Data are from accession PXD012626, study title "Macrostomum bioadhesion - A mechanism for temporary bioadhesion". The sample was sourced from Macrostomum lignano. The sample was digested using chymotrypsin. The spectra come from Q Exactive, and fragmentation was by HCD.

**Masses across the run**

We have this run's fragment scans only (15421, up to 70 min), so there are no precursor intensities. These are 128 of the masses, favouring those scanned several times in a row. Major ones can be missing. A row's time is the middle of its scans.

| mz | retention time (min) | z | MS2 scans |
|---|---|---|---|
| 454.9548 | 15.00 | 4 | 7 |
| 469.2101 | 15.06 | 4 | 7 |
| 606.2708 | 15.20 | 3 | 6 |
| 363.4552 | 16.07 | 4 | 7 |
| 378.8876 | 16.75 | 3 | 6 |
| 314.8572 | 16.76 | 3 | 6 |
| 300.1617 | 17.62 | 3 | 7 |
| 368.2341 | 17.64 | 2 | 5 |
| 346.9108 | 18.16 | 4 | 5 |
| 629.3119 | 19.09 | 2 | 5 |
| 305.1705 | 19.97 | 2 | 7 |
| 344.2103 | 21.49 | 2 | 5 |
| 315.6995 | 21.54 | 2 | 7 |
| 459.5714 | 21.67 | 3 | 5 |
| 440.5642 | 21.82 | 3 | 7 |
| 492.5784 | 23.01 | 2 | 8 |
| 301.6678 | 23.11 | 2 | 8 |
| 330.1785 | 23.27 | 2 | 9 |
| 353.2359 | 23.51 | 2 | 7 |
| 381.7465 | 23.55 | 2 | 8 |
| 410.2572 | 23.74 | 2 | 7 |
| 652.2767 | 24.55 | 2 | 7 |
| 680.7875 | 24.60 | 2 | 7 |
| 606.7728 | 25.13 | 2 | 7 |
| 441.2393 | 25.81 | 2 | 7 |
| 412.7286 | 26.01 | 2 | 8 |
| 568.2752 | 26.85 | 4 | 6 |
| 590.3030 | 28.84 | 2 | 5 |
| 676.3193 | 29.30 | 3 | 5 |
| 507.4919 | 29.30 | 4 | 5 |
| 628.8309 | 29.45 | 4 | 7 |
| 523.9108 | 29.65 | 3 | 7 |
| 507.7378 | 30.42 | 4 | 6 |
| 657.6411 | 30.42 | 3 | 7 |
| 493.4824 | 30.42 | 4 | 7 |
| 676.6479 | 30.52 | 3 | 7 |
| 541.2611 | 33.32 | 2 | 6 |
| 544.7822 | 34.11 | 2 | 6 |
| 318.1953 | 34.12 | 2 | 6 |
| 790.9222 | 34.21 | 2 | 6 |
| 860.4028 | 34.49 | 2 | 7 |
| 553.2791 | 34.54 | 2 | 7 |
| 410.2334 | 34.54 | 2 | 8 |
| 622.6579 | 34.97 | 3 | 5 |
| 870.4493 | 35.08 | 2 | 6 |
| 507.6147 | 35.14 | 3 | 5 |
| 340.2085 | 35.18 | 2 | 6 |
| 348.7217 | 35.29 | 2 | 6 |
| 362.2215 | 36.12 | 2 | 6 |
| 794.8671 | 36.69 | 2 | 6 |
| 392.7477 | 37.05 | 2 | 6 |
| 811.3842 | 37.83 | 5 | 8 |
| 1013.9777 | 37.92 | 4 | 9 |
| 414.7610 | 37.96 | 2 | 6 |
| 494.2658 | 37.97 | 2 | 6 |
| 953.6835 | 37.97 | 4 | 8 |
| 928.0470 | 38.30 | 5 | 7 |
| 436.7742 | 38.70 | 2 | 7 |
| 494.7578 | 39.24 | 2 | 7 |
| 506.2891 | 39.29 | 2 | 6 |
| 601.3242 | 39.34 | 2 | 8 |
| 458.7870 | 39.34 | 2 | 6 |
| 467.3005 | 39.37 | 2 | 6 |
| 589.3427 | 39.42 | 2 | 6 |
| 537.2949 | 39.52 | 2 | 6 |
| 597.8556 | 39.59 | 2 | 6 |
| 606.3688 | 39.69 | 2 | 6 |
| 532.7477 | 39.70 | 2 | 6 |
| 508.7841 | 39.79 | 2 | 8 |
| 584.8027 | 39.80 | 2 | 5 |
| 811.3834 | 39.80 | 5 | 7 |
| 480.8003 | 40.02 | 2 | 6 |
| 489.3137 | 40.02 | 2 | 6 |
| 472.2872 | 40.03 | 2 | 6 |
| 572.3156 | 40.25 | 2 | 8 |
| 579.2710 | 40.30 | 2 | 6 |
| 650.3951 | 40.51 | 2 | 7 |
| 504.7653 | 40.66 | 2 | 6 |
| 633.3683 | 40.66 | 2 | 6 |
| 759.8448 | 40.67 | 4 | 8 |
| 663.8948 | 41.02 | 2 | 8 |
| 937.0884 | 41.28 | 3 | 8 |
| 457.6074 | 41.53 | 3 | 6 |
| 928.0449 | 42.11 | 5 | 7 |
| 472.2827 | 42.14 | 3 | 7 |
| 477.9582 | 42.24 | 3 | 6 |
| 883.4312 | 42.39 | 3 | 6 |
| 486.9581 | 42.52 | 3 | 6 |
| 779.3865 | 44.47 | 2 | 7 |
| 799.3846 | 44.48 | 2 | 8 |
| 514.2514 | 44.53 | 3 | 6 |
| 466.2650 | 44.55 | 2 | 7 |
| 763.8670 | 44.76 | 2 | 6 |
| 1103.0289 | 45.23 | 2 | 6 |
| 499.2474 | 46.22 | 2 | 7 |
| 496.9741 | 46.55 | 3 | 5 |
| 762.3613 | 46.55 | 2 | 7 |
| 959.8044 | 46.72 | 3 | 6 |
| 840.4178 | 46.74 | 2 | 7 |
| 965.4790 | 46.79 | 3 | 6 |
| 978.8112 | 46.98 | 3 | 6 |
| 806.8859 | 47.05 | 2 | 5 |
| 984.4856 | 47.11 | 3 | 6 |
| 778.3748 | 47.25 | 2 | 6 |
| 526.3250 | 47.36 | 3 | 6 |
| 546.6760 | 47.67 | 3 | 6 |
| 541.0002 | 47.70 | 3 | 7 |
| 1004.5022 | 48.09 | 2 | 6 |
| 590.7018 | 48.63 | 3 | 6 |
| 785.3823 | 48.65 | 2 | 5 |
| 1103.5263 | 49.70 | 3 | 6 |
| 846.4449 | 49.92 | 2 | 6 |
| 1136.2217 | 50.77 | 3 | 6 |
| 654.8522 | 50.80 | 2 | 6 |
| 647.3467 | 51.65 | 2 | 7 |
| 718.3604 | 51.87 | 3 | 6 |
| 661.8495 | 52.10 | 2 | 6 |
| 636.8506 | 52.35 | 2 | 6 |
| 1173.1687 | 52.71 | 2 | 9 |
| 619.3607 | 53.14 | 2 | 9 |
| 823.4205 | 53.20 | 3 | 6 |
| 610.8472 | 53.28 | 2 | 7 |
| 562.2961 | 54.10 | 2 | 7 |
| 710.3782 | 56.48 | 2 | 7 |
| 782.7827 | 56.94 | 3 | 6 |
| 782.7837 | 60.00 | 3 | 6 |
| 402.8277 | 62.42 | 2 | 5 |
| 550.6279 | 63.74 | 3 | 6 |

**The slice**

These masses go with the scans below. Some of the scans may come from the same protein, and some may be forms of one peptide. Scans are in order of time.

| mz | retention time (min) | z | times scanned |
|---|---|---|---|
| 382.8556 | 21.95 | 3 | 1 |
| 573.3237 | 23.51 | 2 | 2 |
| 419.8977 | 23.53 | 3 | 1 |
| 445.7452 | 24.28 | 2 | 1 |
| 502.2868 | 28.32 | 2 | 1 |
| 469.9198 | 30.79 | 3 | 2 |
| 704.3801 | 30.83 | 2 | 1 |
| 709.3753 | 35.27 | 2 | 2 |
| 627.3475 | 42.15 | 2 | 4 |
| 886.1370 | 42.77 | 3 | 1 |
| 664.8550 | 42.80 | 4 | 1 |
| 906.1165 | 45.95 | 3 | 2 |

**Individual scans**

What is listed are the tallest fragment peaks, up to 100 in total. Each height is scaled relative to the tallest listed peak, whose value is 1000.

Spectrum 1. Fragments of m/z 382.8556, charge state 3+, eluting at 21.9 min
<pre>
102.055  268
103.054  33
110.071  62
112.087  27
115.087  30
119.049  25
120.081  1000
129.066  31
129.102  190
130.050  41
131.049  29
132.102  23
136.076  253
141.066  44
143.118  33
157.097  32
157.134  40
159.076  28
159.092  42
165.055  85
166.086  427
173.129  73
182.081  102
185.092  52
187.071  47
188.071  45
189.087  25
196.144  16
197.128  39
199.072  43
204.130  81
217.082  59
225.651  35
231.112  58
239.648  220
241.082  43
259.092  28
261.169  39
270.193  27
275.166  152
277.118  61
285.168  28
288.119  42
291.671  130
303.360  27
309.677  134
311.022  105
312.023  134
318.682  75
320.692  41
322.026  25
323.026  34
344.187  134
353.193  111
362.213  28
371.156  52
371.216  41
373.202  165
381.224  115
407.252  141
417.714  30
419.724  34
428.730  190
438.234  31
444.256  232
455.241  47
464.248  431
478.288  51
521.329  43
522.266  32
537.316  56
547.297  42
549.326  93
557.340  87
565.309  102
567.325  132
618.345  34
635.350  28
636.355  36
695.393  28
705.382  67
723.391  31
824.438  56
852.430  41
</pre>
Peptide matches:
1. RIHAASSEEF	high
Source protein: VWFD domain-containing protein (BOX15_Mlig008746g5, A0A267G4B8)
Fragment annotation: imm(E) 102.06, imm(H) 110.07, imm(R-NH3) 112.09, imm(F) 120.08, y1 166.09, b3²⁺ 204.13, b4²⁺ 239.65, b2 270.19, b5²⁺ 275.17, y2-H2O 277.12, b6-H2O²⁺ 309.68, b6²⁺ 318.68, b7-H2O²⁺ 353.19, b3 407.25, b8-H2O²⁺ 417.71, b4 478.29, a5 521.33, b5 549.33, b6-H2O 618.35, b6 636.36, a7 695.39, b7-H2O 705.38, b7 723.39, a8 824.44, b8 852.43

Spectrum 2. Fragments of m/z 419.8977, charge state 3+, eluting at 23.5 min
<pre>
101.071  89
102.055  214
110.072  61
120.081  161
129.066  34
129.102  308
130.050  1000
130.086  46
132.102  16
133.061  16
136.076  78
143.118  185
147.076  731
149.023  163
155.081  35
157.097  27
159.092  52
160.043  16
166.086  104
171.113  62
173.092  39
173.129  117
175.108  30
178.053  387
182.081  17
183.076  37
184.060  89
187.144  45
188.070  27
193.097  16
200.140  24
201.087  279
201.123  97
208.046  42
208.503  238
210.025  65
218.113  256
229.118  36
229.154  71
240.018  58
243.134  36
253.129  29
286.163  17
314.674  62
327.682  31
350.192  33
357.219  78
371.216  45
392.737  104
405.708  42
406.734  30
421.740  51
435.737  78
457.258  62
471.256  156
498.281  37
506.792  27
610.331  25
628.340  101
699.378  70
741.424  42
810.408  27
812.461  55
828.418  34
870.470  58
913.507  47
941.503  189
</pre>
Peptide matches:
1. KRVEDIEAVAQ	high
Source protein: VWFD domain-containing protein (BOX15_Mlig008746g5, A0A267G4B8)
Fragment annotation: imm(Q) 101.07, imm(E) 102.06, y1-H2O 129.07, y1-NH3 130.05, int(AV-CO) 143.12, y1 147.08, int(AV) 171.11, y2-NH3 201.09, int(VE-CO) 201.12, y2 218.11, int(VE) 229.12, int(IE) 243.13, b5²⁺ 314.67, b6²⁺ 371.22, b7²⁺ 435.74, b8²⁺ 471.26, b5-H2O 610.33, b5 628.34, b6 741.42, b7 870.47, a8 913.51, b8 941.50

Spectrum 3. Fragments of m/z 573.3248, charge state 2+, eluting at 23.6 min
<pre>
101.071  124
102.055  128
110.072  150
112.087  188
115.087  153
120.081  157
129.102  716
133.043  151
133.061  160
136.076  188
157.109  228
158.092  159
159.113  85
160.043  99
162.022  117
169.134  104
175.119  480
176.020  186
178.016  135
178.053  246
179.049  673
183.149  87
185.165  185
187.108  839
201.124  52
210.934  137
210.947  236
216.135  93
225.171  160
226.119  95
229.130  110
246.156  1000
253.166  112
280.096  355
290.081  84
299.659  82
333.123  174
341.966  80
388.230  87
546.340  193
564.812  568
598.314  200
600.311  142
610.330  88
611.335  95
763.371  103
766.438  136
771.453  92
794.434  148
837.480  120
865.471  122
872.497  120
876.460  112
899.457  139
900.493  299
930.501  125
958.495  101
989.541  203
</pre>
Peptide matches:
1. RLIYPQEAR	high
Source protein: VWFD domain-containing protein (BOX15_Mlig008746g5, A0A267G4B8)
Fragment annotation: imm(Q) 101.07, imm(E) 102.06, imm(R-NH3) 112.09, imm(Y) 136.08, y1-H2O 157.11, y1-NH3 158.09, y1 175.12, y2-NH3 229.13, y2 246.16, b2-NH3 253.17, b4 546.34, precursor-NH3²⁺ 564.81, y5 600.31, y6 763.37, b6 771.45, a7 872.50, y7 876.46, b7 900.49, y8 989.54

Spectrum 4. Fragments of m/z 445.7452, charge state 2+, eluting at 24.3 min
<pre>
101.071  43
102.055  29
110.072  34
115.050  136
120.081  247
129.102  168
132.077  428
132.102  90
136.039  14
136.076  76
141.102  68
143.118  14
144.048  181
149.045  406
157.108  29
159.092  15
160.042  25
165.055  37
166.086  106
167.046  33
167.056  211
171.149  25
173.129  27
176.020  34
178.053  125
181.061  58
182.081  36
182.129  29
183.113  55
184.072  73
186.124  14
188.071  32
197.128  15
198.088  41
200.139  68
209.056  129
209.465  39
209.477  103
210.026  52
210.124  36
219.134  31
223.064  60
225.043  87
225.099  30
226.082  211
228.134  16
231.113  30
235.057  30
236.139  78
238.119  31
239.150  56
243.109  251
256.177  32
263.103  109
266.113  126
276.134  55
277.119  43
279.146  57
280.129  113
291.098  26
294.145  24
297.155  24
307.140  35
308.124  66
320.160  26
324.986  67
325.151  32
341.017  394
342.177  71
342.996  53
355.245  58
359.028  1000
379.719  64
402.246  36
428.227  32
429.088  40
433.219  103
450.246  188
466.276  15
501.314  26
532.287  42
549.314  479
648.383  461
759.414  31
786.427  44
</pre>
Peptide matches:
1. NQVVRQF	high
Source protein: VWFD domain-containing protein (BOX15_Mlig008746g5, A0A267G4B8)
Fragment annotation: imm(Q) 101.07, imm(F) 120.08, y1 166.09, b2-H2O 225.10, b2-NH3 226.08, b2 243.11, y2-H2O 276.13, y2-NH3 277.12, y2 294.15, b3-NH3 325.15, b3 342.18, int(VVR) 355.25, y3-NH3 433.22, y3 450.25, y4-NH3 532.29, y4 549.31, y5 648.38, y6-NH3 759.41

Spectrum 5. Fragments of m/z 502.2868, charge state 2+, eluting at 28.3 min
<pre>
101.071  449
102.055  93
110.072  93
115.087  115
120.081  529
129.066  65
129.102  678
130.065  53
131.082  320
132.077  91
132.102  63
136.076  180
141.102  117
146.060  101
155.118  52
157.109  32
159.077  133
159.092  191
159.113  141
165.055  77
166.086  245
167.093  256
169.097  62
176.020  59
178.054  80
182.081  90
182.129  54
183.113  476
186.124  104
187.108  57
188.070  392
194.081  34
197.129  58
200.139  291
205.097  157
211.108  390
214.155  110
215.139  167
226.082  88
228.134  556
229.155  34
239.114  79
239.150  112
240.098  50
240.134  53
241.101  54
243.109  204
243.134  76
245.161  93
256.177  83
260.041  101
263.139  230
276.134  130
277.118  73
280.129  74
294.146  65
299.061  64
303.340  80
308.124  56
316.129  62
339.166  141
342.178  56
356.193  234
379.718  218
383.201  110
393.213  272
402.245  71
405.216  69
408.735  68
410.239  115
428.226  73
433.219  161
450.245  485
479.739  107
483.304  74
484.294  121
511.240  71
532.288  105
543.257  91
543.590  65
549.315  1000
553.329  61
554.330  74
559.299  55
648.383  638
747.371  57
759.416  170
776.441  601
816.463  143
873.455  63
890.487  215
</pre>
Relative to scan 4, this peptide measures about 113.08 Da heavier. Shared peaks include that scan's y1, y2, y3, y4 and y5. Shifted by that mass: that scan's b2 to 356.19 (b3 here).
Peptide matches:
1. LNQVVRQF	high
Source protein: VWFD domain-containing protein (BOX15_Mlig008746g5, A0A267G4B8)
Fragment annotation: imm(Q) 101.07, imm(F) 120.08, y1 166.09, a2 200.14, b2-NH3 211.11, b2 228.13, int(NQ) 243.11, int(VR) 256.18, y2-H2O 276.13, y2-NH3 277.12, y2 294.15, b3-NH3 339.17, int(NQV) 342.18, b3 356.19, y3-NH3 433.22, y3 450.25, int(QVVR) 483.30, y4-NH3 532.29, y4 549.32, b5 554.33, y5 648.38, y6-NH3 759.42, y6 776.44, y7-NH3 873.46, y7 890.49

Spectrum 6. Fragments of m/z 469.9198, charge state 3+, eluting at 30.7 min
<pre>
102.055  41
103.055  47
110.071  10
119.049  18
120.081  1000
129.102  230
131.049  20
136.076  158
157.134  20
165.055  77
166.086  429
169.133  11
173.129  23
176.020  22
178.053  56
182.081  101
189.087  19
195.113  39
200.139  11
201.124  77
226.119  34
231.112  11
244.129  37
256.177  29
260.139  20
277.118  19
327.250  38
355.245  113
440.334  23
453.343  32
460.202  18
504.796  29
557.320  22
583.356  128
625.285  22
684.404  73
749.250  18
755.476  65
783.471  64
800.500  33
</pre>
Peptide matches:
1. RVVLDTVKDSEF	high
Source protein: VWFD domain-containing protein (BOX15_Mlig008746g5, A0A267G4B8)
Fragment annotation: imm(E) 102.06, b2-NH3²⁺ 120.08, y1 166.09, int(TV-CO) 173.13, int(TV) 201.12, int(KD) 244.13, b2 256.18, y2-H2O 277.12, a3 327.25, b3 355.25, int(KDSE) 460.20, b9-H2O²⁺ 504.80, b10²⁺ 557.32, b5 583.36, y5 625.29, b6 684.40, a7 755.48, b7 783.47

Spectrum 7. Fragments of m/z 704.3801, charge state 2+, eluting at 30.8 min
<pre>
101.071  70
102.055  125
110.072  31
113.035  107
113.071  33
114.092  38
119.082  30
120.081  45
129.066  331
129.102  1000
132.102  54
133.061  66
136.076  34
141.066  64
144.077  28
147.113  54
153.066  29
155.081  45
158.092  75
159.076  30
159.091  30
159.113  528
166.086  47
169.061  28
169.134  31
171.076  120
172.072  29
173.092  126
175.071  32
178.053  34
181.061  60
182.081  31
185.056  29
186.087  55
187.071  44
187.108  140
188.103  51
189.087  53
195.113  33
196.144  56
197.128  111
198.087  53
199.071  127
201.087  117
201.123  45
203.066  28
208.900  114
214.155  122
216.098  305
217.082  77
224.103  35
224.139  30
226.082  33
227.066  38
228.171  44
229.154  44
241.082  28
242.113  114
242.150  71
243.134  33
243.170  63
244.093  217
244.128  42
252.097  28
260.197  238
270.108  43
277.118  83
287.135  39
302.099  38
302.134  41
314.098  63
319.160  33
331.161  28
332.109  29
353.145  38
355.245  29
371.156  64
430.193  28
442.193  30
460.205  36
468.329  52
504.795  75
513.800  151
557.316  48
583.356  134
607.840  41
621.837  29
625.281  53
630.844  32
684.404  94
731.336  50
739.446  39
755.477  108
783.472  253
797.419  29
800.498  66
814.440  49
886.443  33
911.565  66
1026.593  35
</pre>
Same neutral mass as scan 6, in a different charge state and at about the same time. Shared peaks include scan 6's b3, b5, b6, b7, b10²⁺, y1 and y5.
Peptide matches:
1. RVVLDTVKDSEF	fairly high
Source protein: VWFD domain-containing protein (BOX15_Mlig008746g5, A0A267G4B8)
Fragment annotation: imm(E) 102.06, imm(F) 120.08, y1 166.09, y2-H2O 277.12, b3 355.25, b4 468.33, b9-H2O²⁺ 504.80, b9²⁺ 513.80, b10²⁺ 557.32, b5 583.36, b11²⁺ 621.84, y5 625.28, b6 684.40, a7 755.48, b7 783.47, b8 911.57, b9 1026.59

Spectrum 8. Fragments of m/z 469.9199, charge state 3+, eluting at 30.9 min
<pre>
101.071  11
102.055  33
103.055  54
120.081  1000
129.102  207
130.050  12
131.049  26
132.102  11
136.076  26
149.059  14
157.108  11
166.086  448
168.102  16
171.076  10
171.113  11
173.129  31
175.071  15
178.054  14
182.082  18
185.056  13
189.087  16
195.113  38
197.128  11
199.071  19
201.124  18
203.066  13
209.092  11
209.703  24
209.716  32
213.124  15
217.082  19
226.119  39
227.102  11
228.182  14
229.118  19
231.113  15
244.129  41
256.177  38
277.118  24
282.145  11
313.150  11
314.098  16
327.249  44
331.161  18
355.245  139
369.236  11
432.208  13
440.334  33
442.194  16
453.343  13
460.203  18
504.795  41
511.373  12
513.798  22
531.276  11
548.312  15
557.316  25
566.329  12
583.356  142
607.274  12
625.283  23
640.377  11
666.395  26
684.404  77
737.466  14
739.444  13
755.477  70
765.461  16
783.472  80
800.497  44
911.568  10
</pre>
The same precursor as scan 6 and at about the same time. Shared peaks include that scan's b2, b3, b5, b6, b7, b10²⁺, y1 and y5.
Peptide matches:
1. RVVLDTVKDSEF	high
Source protein: VWFD domain-containing protein (BOX15_Mlig008746g5, A0A267G4B8)
Fragment annotation: imm(E) 102.06, b2-NH3²⁺ 120.08, y1 166.09, int(TV-CO) 173.13, int(DS-CO) 175.07, int(DS-H2O) 185.06, int(DT-CO) 189.09, int(DT-H2O) 199.07, int(TV) 201.12, int(DS) 203.07, int(DT) 217.08, a2 228.18, int(LD) 229.12, int(KD) 244.13, b2 256.18, y2-H2O 277.12, int(KDS-H2O) 313.15, a3 327.25, int(KDS) 331.16, b3 355.25, int(KDSE) 460.20, b9-H2O²⁺ 504.80, b9²⁺ 513.80, b10-H2O²⁺ 548.31, b10²⁺ 557.32, b5-NH3 566.33, b5 583.36, y5-H2O 607.27, y5 625.28, b6-H2O 666.40, b6 684.40, a7 755.48, b7-H2O 765.46, b7 783.47, b8 911.57

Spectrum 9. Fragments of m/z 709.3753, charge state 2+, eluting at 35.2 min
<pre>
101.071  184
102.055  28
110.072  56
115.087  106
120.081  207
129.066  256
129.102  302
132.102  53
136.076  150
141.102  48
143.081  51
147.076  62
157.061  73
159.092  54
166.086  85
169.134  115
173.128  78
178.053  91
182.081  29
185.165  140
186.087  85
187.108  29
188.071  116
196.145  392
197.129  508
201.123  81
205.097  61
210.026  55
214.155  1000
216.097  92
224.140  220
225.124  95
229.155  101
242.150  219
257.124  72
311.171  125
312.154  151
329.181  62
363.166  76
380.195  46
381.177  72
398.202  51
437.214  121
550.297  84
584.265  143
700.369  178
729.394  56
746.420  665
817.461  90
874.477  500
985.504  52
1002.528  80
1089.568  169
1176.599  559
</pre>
Peptide matches:
1. QISSQGAPVLRDF	high
Source protein: VWFD domain-containing protein (BOX15_Mlig008746g5, A0A267G4B8)
Fragment annotation: a1 101.07, imm(F) 120.08, int(GA) 129.07, y1 166.09, int(PV-CO) 169.13, int(IS-CO) 173.13, int(QG) 186.09, int(PV) 197.13, int(IS) 201.12, a2 214.16, int(SQ) 216.10, b2-H2O 224.14, b2-NH3 225.12, b2 242.15, int(QGA) 257.12, b3-H2O 311.17, b3-NH3 312.15, b3 329.18, b4-H2O 398.20, y3 437.21, y4 550.30, b6-NH3 584.27, precursor-H2O²⁺ 700.37, y6-NH3 729.39, y6 746.42, y7 817.46, y8 874.48, y9-NH3 985.50, y9 1002.53, y10 1089.57, y11 1176.60

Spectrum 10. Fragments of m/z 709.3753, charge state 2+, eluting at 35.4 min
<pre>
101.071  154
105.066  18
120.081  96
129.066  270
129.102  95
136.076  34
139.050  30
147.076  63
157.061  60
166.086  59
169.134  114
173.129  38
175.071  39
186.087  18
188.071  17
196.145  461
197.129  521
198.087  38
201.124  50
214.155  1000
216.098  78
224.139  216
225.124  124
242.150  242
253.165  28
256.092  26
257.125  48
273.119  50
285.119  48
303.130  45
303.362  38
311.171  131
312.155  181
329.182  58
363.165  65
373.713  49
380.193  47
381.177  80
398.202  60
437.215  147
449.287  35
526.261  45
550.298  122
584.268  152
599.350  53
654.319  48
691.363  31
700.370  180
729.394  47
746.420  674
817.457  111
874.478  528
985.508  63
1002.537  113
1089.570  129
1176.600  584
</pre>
Same precursor as scan 9 and at about the same time. Shared peaks include scan 9's y3, y4, y6, y7, y8, y9, y10 and y11.
Peptide matches:
1. QISSQGAPVLRDF	high
Source protein: VWFD domain-containing protein (BOX15_Mlig008746g5, A0A267G4B8)
Fragment annotation: a1 101.07, imm(F) 120.08, int(GA) 129.07, int(SS-CO) 147.08, int(SS-H2O) 157.06, y1 166.09, int(PV-CO) 169.13, int(IS-CO) 173.13, int(SS) 175.07, int(QG) 186.09, int(PV) 197.13, int(SQ-H2O) 198.09, int(IS) 201.12, a2 214.16, int(SQ) 216.10, b2-H2O 224.14, b2-NH3 225.12, b2 242.15, int(QGA) 257.13, int(SQG) 273.12, int(SSQ-H2O) 285.12, int(SSQ) 303.13, b3-H2O 311.17, b3-NH3 312.16, b3 329.18, y6²⁺ 373.71, b4-H2O 398.20, y3 437.22, b5-H2O 526.26, y4 550.30, b6-NH3 584.27, b7-H2O 654.32, precursor-H2O²⁺ 700.37, y6-NH3 729.39, y6 746.42, y7 817.46, y8 874.48, y9-NH3 985.51, y9 1002.54, y10 1089.57, y11 1176.60

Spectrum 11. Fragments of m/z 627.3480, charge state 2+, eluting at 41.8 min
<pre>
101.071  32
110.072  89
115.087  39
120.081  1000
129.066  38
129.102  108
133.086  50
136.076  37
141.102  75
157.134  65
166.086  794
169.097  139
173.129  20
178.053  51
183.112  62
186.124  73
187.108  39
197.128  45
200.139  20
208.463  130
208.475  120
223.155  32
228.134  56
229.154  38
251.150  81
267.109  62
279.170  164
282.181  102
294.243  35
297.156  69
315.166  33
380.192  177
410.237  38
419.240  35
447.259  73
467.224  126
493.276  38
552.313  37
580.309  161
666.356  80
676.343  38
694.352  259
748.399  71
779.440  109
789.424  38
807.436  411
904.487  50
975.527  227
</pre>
Peptide matches:
1. AGVSIEHIPAIF	high
Source protein: VWFD domain-containing protein (BOX15_Mlig008746g5, A0A267G4B8)
Fragment annotation: a2 101.07, imm(H) 110.07, imm(F) 120.08, b2 129.07, int(PA-CO) 141.10, y1 166.09, int(PA) 169.10, int(VS) 187.11, a3 200.14, int(HI-CO) 223.16, b3 228.13, int(HI) 251.15, int(EH) 267.11, y2 279.17, int(IPA) 282.18, b4-H2O 297.16, b4 315.17, int(IEH) 380.19, b5-H2O 410.24, int(HIPA) 419.24, y4 447.26, int(SIEH) 467.22, int(IEHI) 493.28, a7 666.36, b7-H2O 676.34, b7 694.35, a8 779.44, b8-H2O 789.42, b8 807.44, b9 904.49, b10 975.53

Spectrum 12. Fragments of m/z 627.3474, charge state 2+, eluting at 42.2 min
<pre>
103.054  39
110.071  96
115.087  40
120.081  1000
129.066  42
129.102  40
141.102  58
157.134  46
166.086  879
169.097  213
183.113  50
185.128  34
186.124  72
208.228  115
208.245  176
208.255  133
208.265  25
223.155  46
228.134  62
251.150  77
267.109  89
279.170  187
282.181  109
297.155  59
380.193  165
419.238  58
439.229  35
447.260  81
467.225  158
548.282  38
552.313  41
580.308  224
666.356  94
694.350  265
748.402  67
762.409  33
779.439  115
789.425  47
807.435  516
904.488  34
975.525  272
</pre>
The same precursor as scan 11 and at about the same time. The peaks in common include scan 11's b3, b7, b8, b9, b10, y1, y2 and y4.
Peptide matches:
1. AGVSIEHIPAIF	high
Source protein: VWFD domain-containing protein (BOX15_Mlig008746g5, A0A267G4B8)
Fragment annotation: imm(H) 110.07, imm(F) 120.08, b2 129.07, int(PA-CO) 141.10, int(AI-CO) 157.13, y1 166.09, int(PA) 169.10, int(AI) 185.13, int(HI-CO) 223.16, b3 228.13, int(HI) 251.15, int(EH) 267.11, y2 279.17, int(IPA) 282.18, b4-H2O 297.16, int(IEH) 380.19, int(HIPA) 419.24, y4 447.26, int(SIEH) 467.23, a7 666.36, b7 694.35, a8 779.44, b8-H2O 789.43, b8 807.44, b9 904.49, b10 975.53

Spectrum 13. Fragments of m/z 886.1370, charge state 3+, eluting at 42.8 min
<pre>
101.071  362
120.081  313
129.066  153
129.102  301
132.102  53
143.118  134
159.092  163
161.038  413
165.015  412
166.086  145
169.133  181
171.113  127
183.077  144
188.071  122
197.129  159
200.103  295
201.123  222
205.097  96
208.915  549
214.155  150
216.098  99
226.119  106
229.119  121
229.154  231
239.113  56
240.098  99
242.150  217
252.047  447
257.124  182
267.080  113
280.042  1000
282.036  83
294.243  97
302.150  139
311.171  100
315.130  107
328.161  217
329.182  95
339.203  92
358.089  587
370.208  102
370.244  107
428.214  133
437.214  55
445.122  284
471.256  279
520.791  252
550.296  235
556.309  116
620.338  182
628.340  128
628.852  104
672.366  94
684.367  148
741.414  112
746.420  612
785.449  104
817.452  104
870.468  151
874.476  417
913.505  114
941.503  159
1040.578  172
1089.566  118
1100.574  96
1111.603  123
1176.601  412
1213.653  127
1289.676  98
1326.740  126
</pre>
Compared with scan 9, this peptide measures about 1238.65 Da heavier. Shared peaks include that scan's y1, y3, y4, y6, y7, y8, y10 and y11.
Peptide matches:
1. KRVEDIEAVAQQISSQGAPVLRDF	high
Source protein: VWFD domain-containing protein (BOX15_Mlig008746g5, A0A267G4B8)
Fragment annotation: imm(Q) 101.07, imm(F) 120.08, y1 166.09, int(GAP) 226.12, int(AVA) 242.15, int(QGA) 257.12, int(QIS-H2O) 311.17, int(AQQ) 328.16, int(QIS) 329.18, int(QQI) 370.21, y3 437.21, b8²⁺ 471.26, b9²⁺ 520.79, y4 550.30, b10²⁺ 556.31, b11²⁺ 620.34, b5 628.34, b12²⁺ 684.37, y6 746.42, y7 817.45, b7 870.47, y8 874.48, a8 913.51, b8 941.50, b9 1040.58, y10 1089.57, b10 1111.60, y11 1176.60, y12 1289.68

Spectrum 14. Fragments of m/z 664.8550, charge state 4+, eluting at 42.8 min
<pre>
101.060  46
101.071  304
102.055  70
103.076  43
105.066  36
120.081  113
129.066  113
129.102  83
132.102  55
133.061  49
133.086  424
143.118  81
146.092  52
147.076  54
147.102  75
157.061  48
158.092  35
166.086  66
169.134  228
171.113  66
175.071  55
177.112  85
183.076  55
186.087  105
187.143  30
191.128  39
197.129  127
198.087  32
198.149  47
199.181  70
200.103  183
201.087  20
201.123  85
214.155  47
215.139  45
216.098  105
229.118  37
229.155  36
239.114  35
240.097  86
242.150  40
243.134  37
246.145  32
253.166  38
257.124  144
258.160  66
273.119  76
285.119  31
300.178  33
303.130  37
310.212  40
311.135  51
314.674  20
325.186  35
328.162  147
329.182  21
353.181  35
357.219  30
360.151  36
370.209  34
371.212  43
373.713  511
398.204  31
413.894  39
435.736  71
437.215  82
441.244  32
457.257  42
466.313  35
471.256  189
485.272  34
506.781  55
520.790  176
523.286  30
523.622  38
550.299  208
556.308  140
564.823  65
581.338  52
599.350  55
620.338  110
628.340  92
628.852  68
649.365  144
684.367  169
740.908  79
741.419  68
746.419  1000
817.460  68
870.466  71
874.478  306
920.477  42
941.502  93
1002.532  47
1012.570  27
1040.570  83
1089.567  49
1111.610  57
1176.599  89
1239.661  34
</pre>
The same neutral mass as scan 13, in a different charge state and at about the same time. The peaks in common include that scan's y1, y3, y4, y6, y7, y8, y10 and y11.
Peptide matches:
1. KRVEDIEAVAQQISSQGAPVLRDF	high
Source protein: VWFD domain-containing protein (BOX15_Mlig008746g5, A0A267G4B8)
Fragment annotation: imm(Q) 101.07, imm(E) 102.06, imm(F) 120.08, int(GA) 129.07, int(AV-CO) 143.12, int(SS-CO) 147.08, int(SS-H2O) 157.06, int(QG-CO) 158.09, y1 166.09, int(PV-CO) 169.13, int(AV) 171.11, int(SS) 175.07, int(EA-H2O) 183.08, int(QG) 186.09, int(PV) 197.13, int(SQ-H2O) 198.09, int(AQ) 200.10, int(EA) 201.09, int(IS) 201.12, int(QI-CO) 214.16, int(IE-CO) 215.14, int(SQ) 216.10, int(VE) 229.12, int(QI) 242.15, int(IE) 243.13, int(QQ) 257.12, int(SQG) 273.12, int(SSQ-H2O) 285.12, int(SSQ) 303.13, int(PVL) 310.21, b5²⁺ 314.67, y5²⁺ 325.19, int(AQQ) 328.16, int(QIS) 329.18, int(SSQG) 360.15, int(QQI) 370.21, b6²⁺ 371.21, y6²⁺ 373.71, b11³⁺ 413.89, b7²⁺ 435.74, y3 437.22, int(AQQI) 441.24, int(PVLR) 466.31, b8²⁺ 471.26, b9²⁺ 520.79, b14³⁺ 523.29, b14³⁺ 13C 523.62, y4 550.30, b10²⁺ 556.31, int(PVLRD) 581.34, b11²⁺ 620.34, b5 628.34, y5 649.37, b12²⁺ 684.37, b13²⁺ 740.91, b6 741.42, y6 746.42, y7 817.46, b7 870.47, y8 874.48, b17²⁺ 920.48, b8 941.50, y9 1002.53, a9 1012.57, b9 1040.57, y10 1089.57, b10 1111.61, y11 1176.60, b11 1239.66

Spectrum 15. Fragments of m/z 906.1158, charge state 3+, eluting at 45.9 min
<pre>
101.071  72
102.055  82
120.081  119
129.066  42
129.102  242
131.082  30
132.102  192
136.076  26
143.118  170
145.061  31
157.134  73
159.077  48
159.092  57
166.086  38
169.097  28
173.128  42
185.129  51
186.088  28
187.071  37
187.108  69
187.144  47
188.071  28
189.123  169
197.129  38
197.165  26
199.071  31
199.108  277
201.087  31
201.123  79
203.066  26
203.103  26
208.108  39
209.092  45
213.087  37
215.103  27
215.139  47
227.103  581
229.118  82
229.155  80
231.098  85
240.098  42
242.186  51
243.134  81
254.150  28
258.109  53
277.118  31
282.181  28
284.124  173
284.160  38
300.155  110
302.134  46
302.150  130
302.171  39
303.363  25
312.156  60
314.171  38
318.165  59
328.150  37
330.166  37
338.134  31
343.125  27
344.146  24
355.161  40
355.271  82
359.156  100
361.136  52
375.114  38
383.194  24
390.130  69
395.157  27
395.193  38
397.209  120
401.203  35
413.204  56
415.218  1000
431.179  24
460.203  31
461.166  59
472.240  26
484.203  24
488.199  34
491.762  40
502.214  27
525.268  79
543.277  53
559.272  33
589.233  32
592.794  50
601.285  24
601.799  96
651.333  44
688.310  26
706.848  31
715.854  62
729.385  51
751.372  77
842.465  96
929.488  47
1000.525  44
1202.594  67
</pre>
Peptide matches:
1. KLIGSDDISASDVEALESLTEQPEGL	high
Source protein: VWFD domain-containing protein (BOX15_Mlig008746g5, A0A267G4B8)
Fragment annotation: imm(Q) 101.07, imm(E) 102.06, y1 132.10, y2 189.12, b2 242.19, int(PEG) 284.12, int(SLT-H2O) 284.16, y3-H2O 300.16, int(SDV) 302.13, int(SLT) 302.17, int(LES-H2O) 312.16, int(EAL) 314.17, y3 318.17, int(LES) 330.17, int(DDI) 344.15, int(EQP) 355.16, b3 355.27, int(TEQ) 359.16, int(SASD) 361.14, int(GSDD) 375.11, y4-H2O 397.21, int(ALES) 401.20, y4 415.22, int(SDDI) 431.18, int(LTEQ) 472.24, int(EQPE) 484.20, b10-H2O²⁺ 491.76, y5-H2O 525.27, y5 543.28, b12-H2O²⁺ 592.79, b12²⁺ 601.80, b13²⁺ 651.33, b14-H2O²⁺ 706.85, b14²⁺ 715.85, b7 729.39, b15²⁺ 751.37, b8 842.47, b9 929.49, b10 1000.53, b12 1202.59

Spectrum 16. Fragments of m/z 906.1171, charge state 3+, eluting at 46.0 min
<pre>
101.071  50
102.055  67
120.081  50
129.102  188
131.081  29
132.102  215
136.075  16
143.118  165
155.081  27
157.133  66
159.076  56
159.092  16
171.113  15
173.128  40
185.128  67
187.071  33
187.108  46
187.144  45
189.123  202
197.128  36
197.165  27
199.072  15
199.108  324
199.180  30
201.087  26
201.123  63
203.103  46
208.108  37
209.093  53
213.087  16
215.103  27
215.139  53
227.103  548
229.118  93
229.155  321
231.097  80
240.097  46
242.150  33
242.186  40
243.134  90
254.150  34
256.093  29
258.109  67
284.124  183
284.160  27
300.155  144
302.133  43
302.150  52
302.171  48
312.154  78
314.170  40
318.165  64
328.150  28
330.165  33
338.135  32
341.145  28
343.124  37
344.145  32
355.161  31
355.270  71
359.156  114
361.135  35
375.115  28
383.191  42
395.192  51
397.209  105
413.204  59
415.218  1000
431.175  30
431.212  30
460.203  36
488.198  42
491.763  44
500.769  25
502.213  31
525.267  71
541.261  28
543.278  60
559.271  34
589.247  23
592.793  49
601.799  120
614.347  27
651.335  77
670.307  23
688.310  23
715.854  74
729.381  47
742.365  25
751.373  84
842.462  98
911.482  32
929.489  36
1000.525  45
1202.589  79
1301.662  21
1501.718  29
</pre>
The same precursor as scan 15 and at about the same time. The peaks in common include scan 15's b13²⁺, b14²⁺, b15²⁺, y1, y2, y3, y4 and y5.
Peptide matches:
1. KLIGSDDISASDVEALESLTEQPEGL	high
Source protein: VWFD domain-containing protein (BOX15_Mlig008746g5, A0A267G4B8)
Fragment annotation: imm(Q) 101.07, imm(E) 102.06, y1 132.10, y2-H2O 171.11, y2 189.12, b2 242.19, int(PEG) 284.12, int(SLT-H2O) 284.16, y3-H2O 300.16, int(SDV) 302.13, int(SLT) 302.17, int(LES-H2O) 312.15, int(EAL) 314.17, y3 318.17, int(LES) 330.17, int(TEQ-H2O) 341.15, int(DDI) 344.15, int(EQP) 355.16, b3 355.27, int(TEQ) 359.16, int(SASD) 361.14, int(GSDD) 375.12, y4-H2O 397.21, y4 415.22, int(SDDI) 431.18, int(ESLT) 431.21, b10-H2O²⁺ 491.76, b10²⁺ 500.77, y5-H2O 525.27, y5 543.28, b12-H2O²⁺ 592.79, b12²⁺ 601.80, b6 614.35, b13²⁺ 651.34, b14²⁺ 715.85, b7 729.38, b15-H2O²⁺ 742.37, b15²⁺ 751.37, b8 842.46, b9-H2O 911.48, b9 929.49, b10 1000.53, b12 1202.59, b13 1301.66

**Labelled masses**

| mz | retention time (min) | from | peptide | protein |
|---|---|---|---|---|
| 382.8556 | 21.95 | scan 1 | RIHAASSEEF | VWFD domain-containing protein (A0A267G4B8) |
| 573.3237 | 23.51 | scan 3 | RLIYPQEAR | VWFD domain-containing protein (A0A267G4B8) |
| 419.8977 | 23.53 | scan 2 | KRVEDIEAVAQ | VWFD domain-containing protein (A0A267G4B8) |
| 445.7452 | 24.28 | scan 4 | NQVVRQF | VWFD domain-containing protein (A0A267G4B8) |
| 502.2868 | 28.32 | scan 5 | LNQVVRQF | VWFD domain-containing protein (A0A267G4B8) |
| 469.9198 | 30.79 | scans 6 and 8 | RVVLDTVKDSEF | VWFD domain-containing protein (A0A267G4B8) |
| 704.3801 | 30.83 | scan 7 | RVVLDTVKDSEF | VWFD domain-containing protein (A0A267G4B8) |
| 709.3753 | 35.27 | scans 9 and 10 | QISSQGAPVLRDF | VWFD domain-containing protein (A0A267G4B8) |
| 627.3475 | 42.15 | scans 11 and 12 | AGVSIEHIPAIF | VWFD domain-containing protein (A0A267G4B8) |
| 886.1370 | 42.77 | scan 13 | KRVEDIEAVAQQISSQGAPVLRDF | VWFD domain-containing protein (A0A267G4B8) |
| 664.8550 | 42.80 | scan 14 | KRVEDIEAVAQQISSQGAPVLRDF | VWFD domain-containing protein (A0A267G4B8) |
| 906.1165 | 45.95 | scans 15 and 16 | KLIGSDDISASDVEALESLTEQPEGL | VWFD domain-containing protein (A0A267G4B8) |

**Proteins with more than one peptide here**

- Scans 1, 2, 3, 4, 5, 6, 7, 8, 9, 10, 11, 12, 13, 14, 15 and 16: 10 peptides of VWFD domain-containing protein (BOX15_Mlig008746g5, A0A267G4B8). These scans cover residues 370-404, 412-419, 448-471, 511-522, 537-548 and 600-609 of its 2152 residues.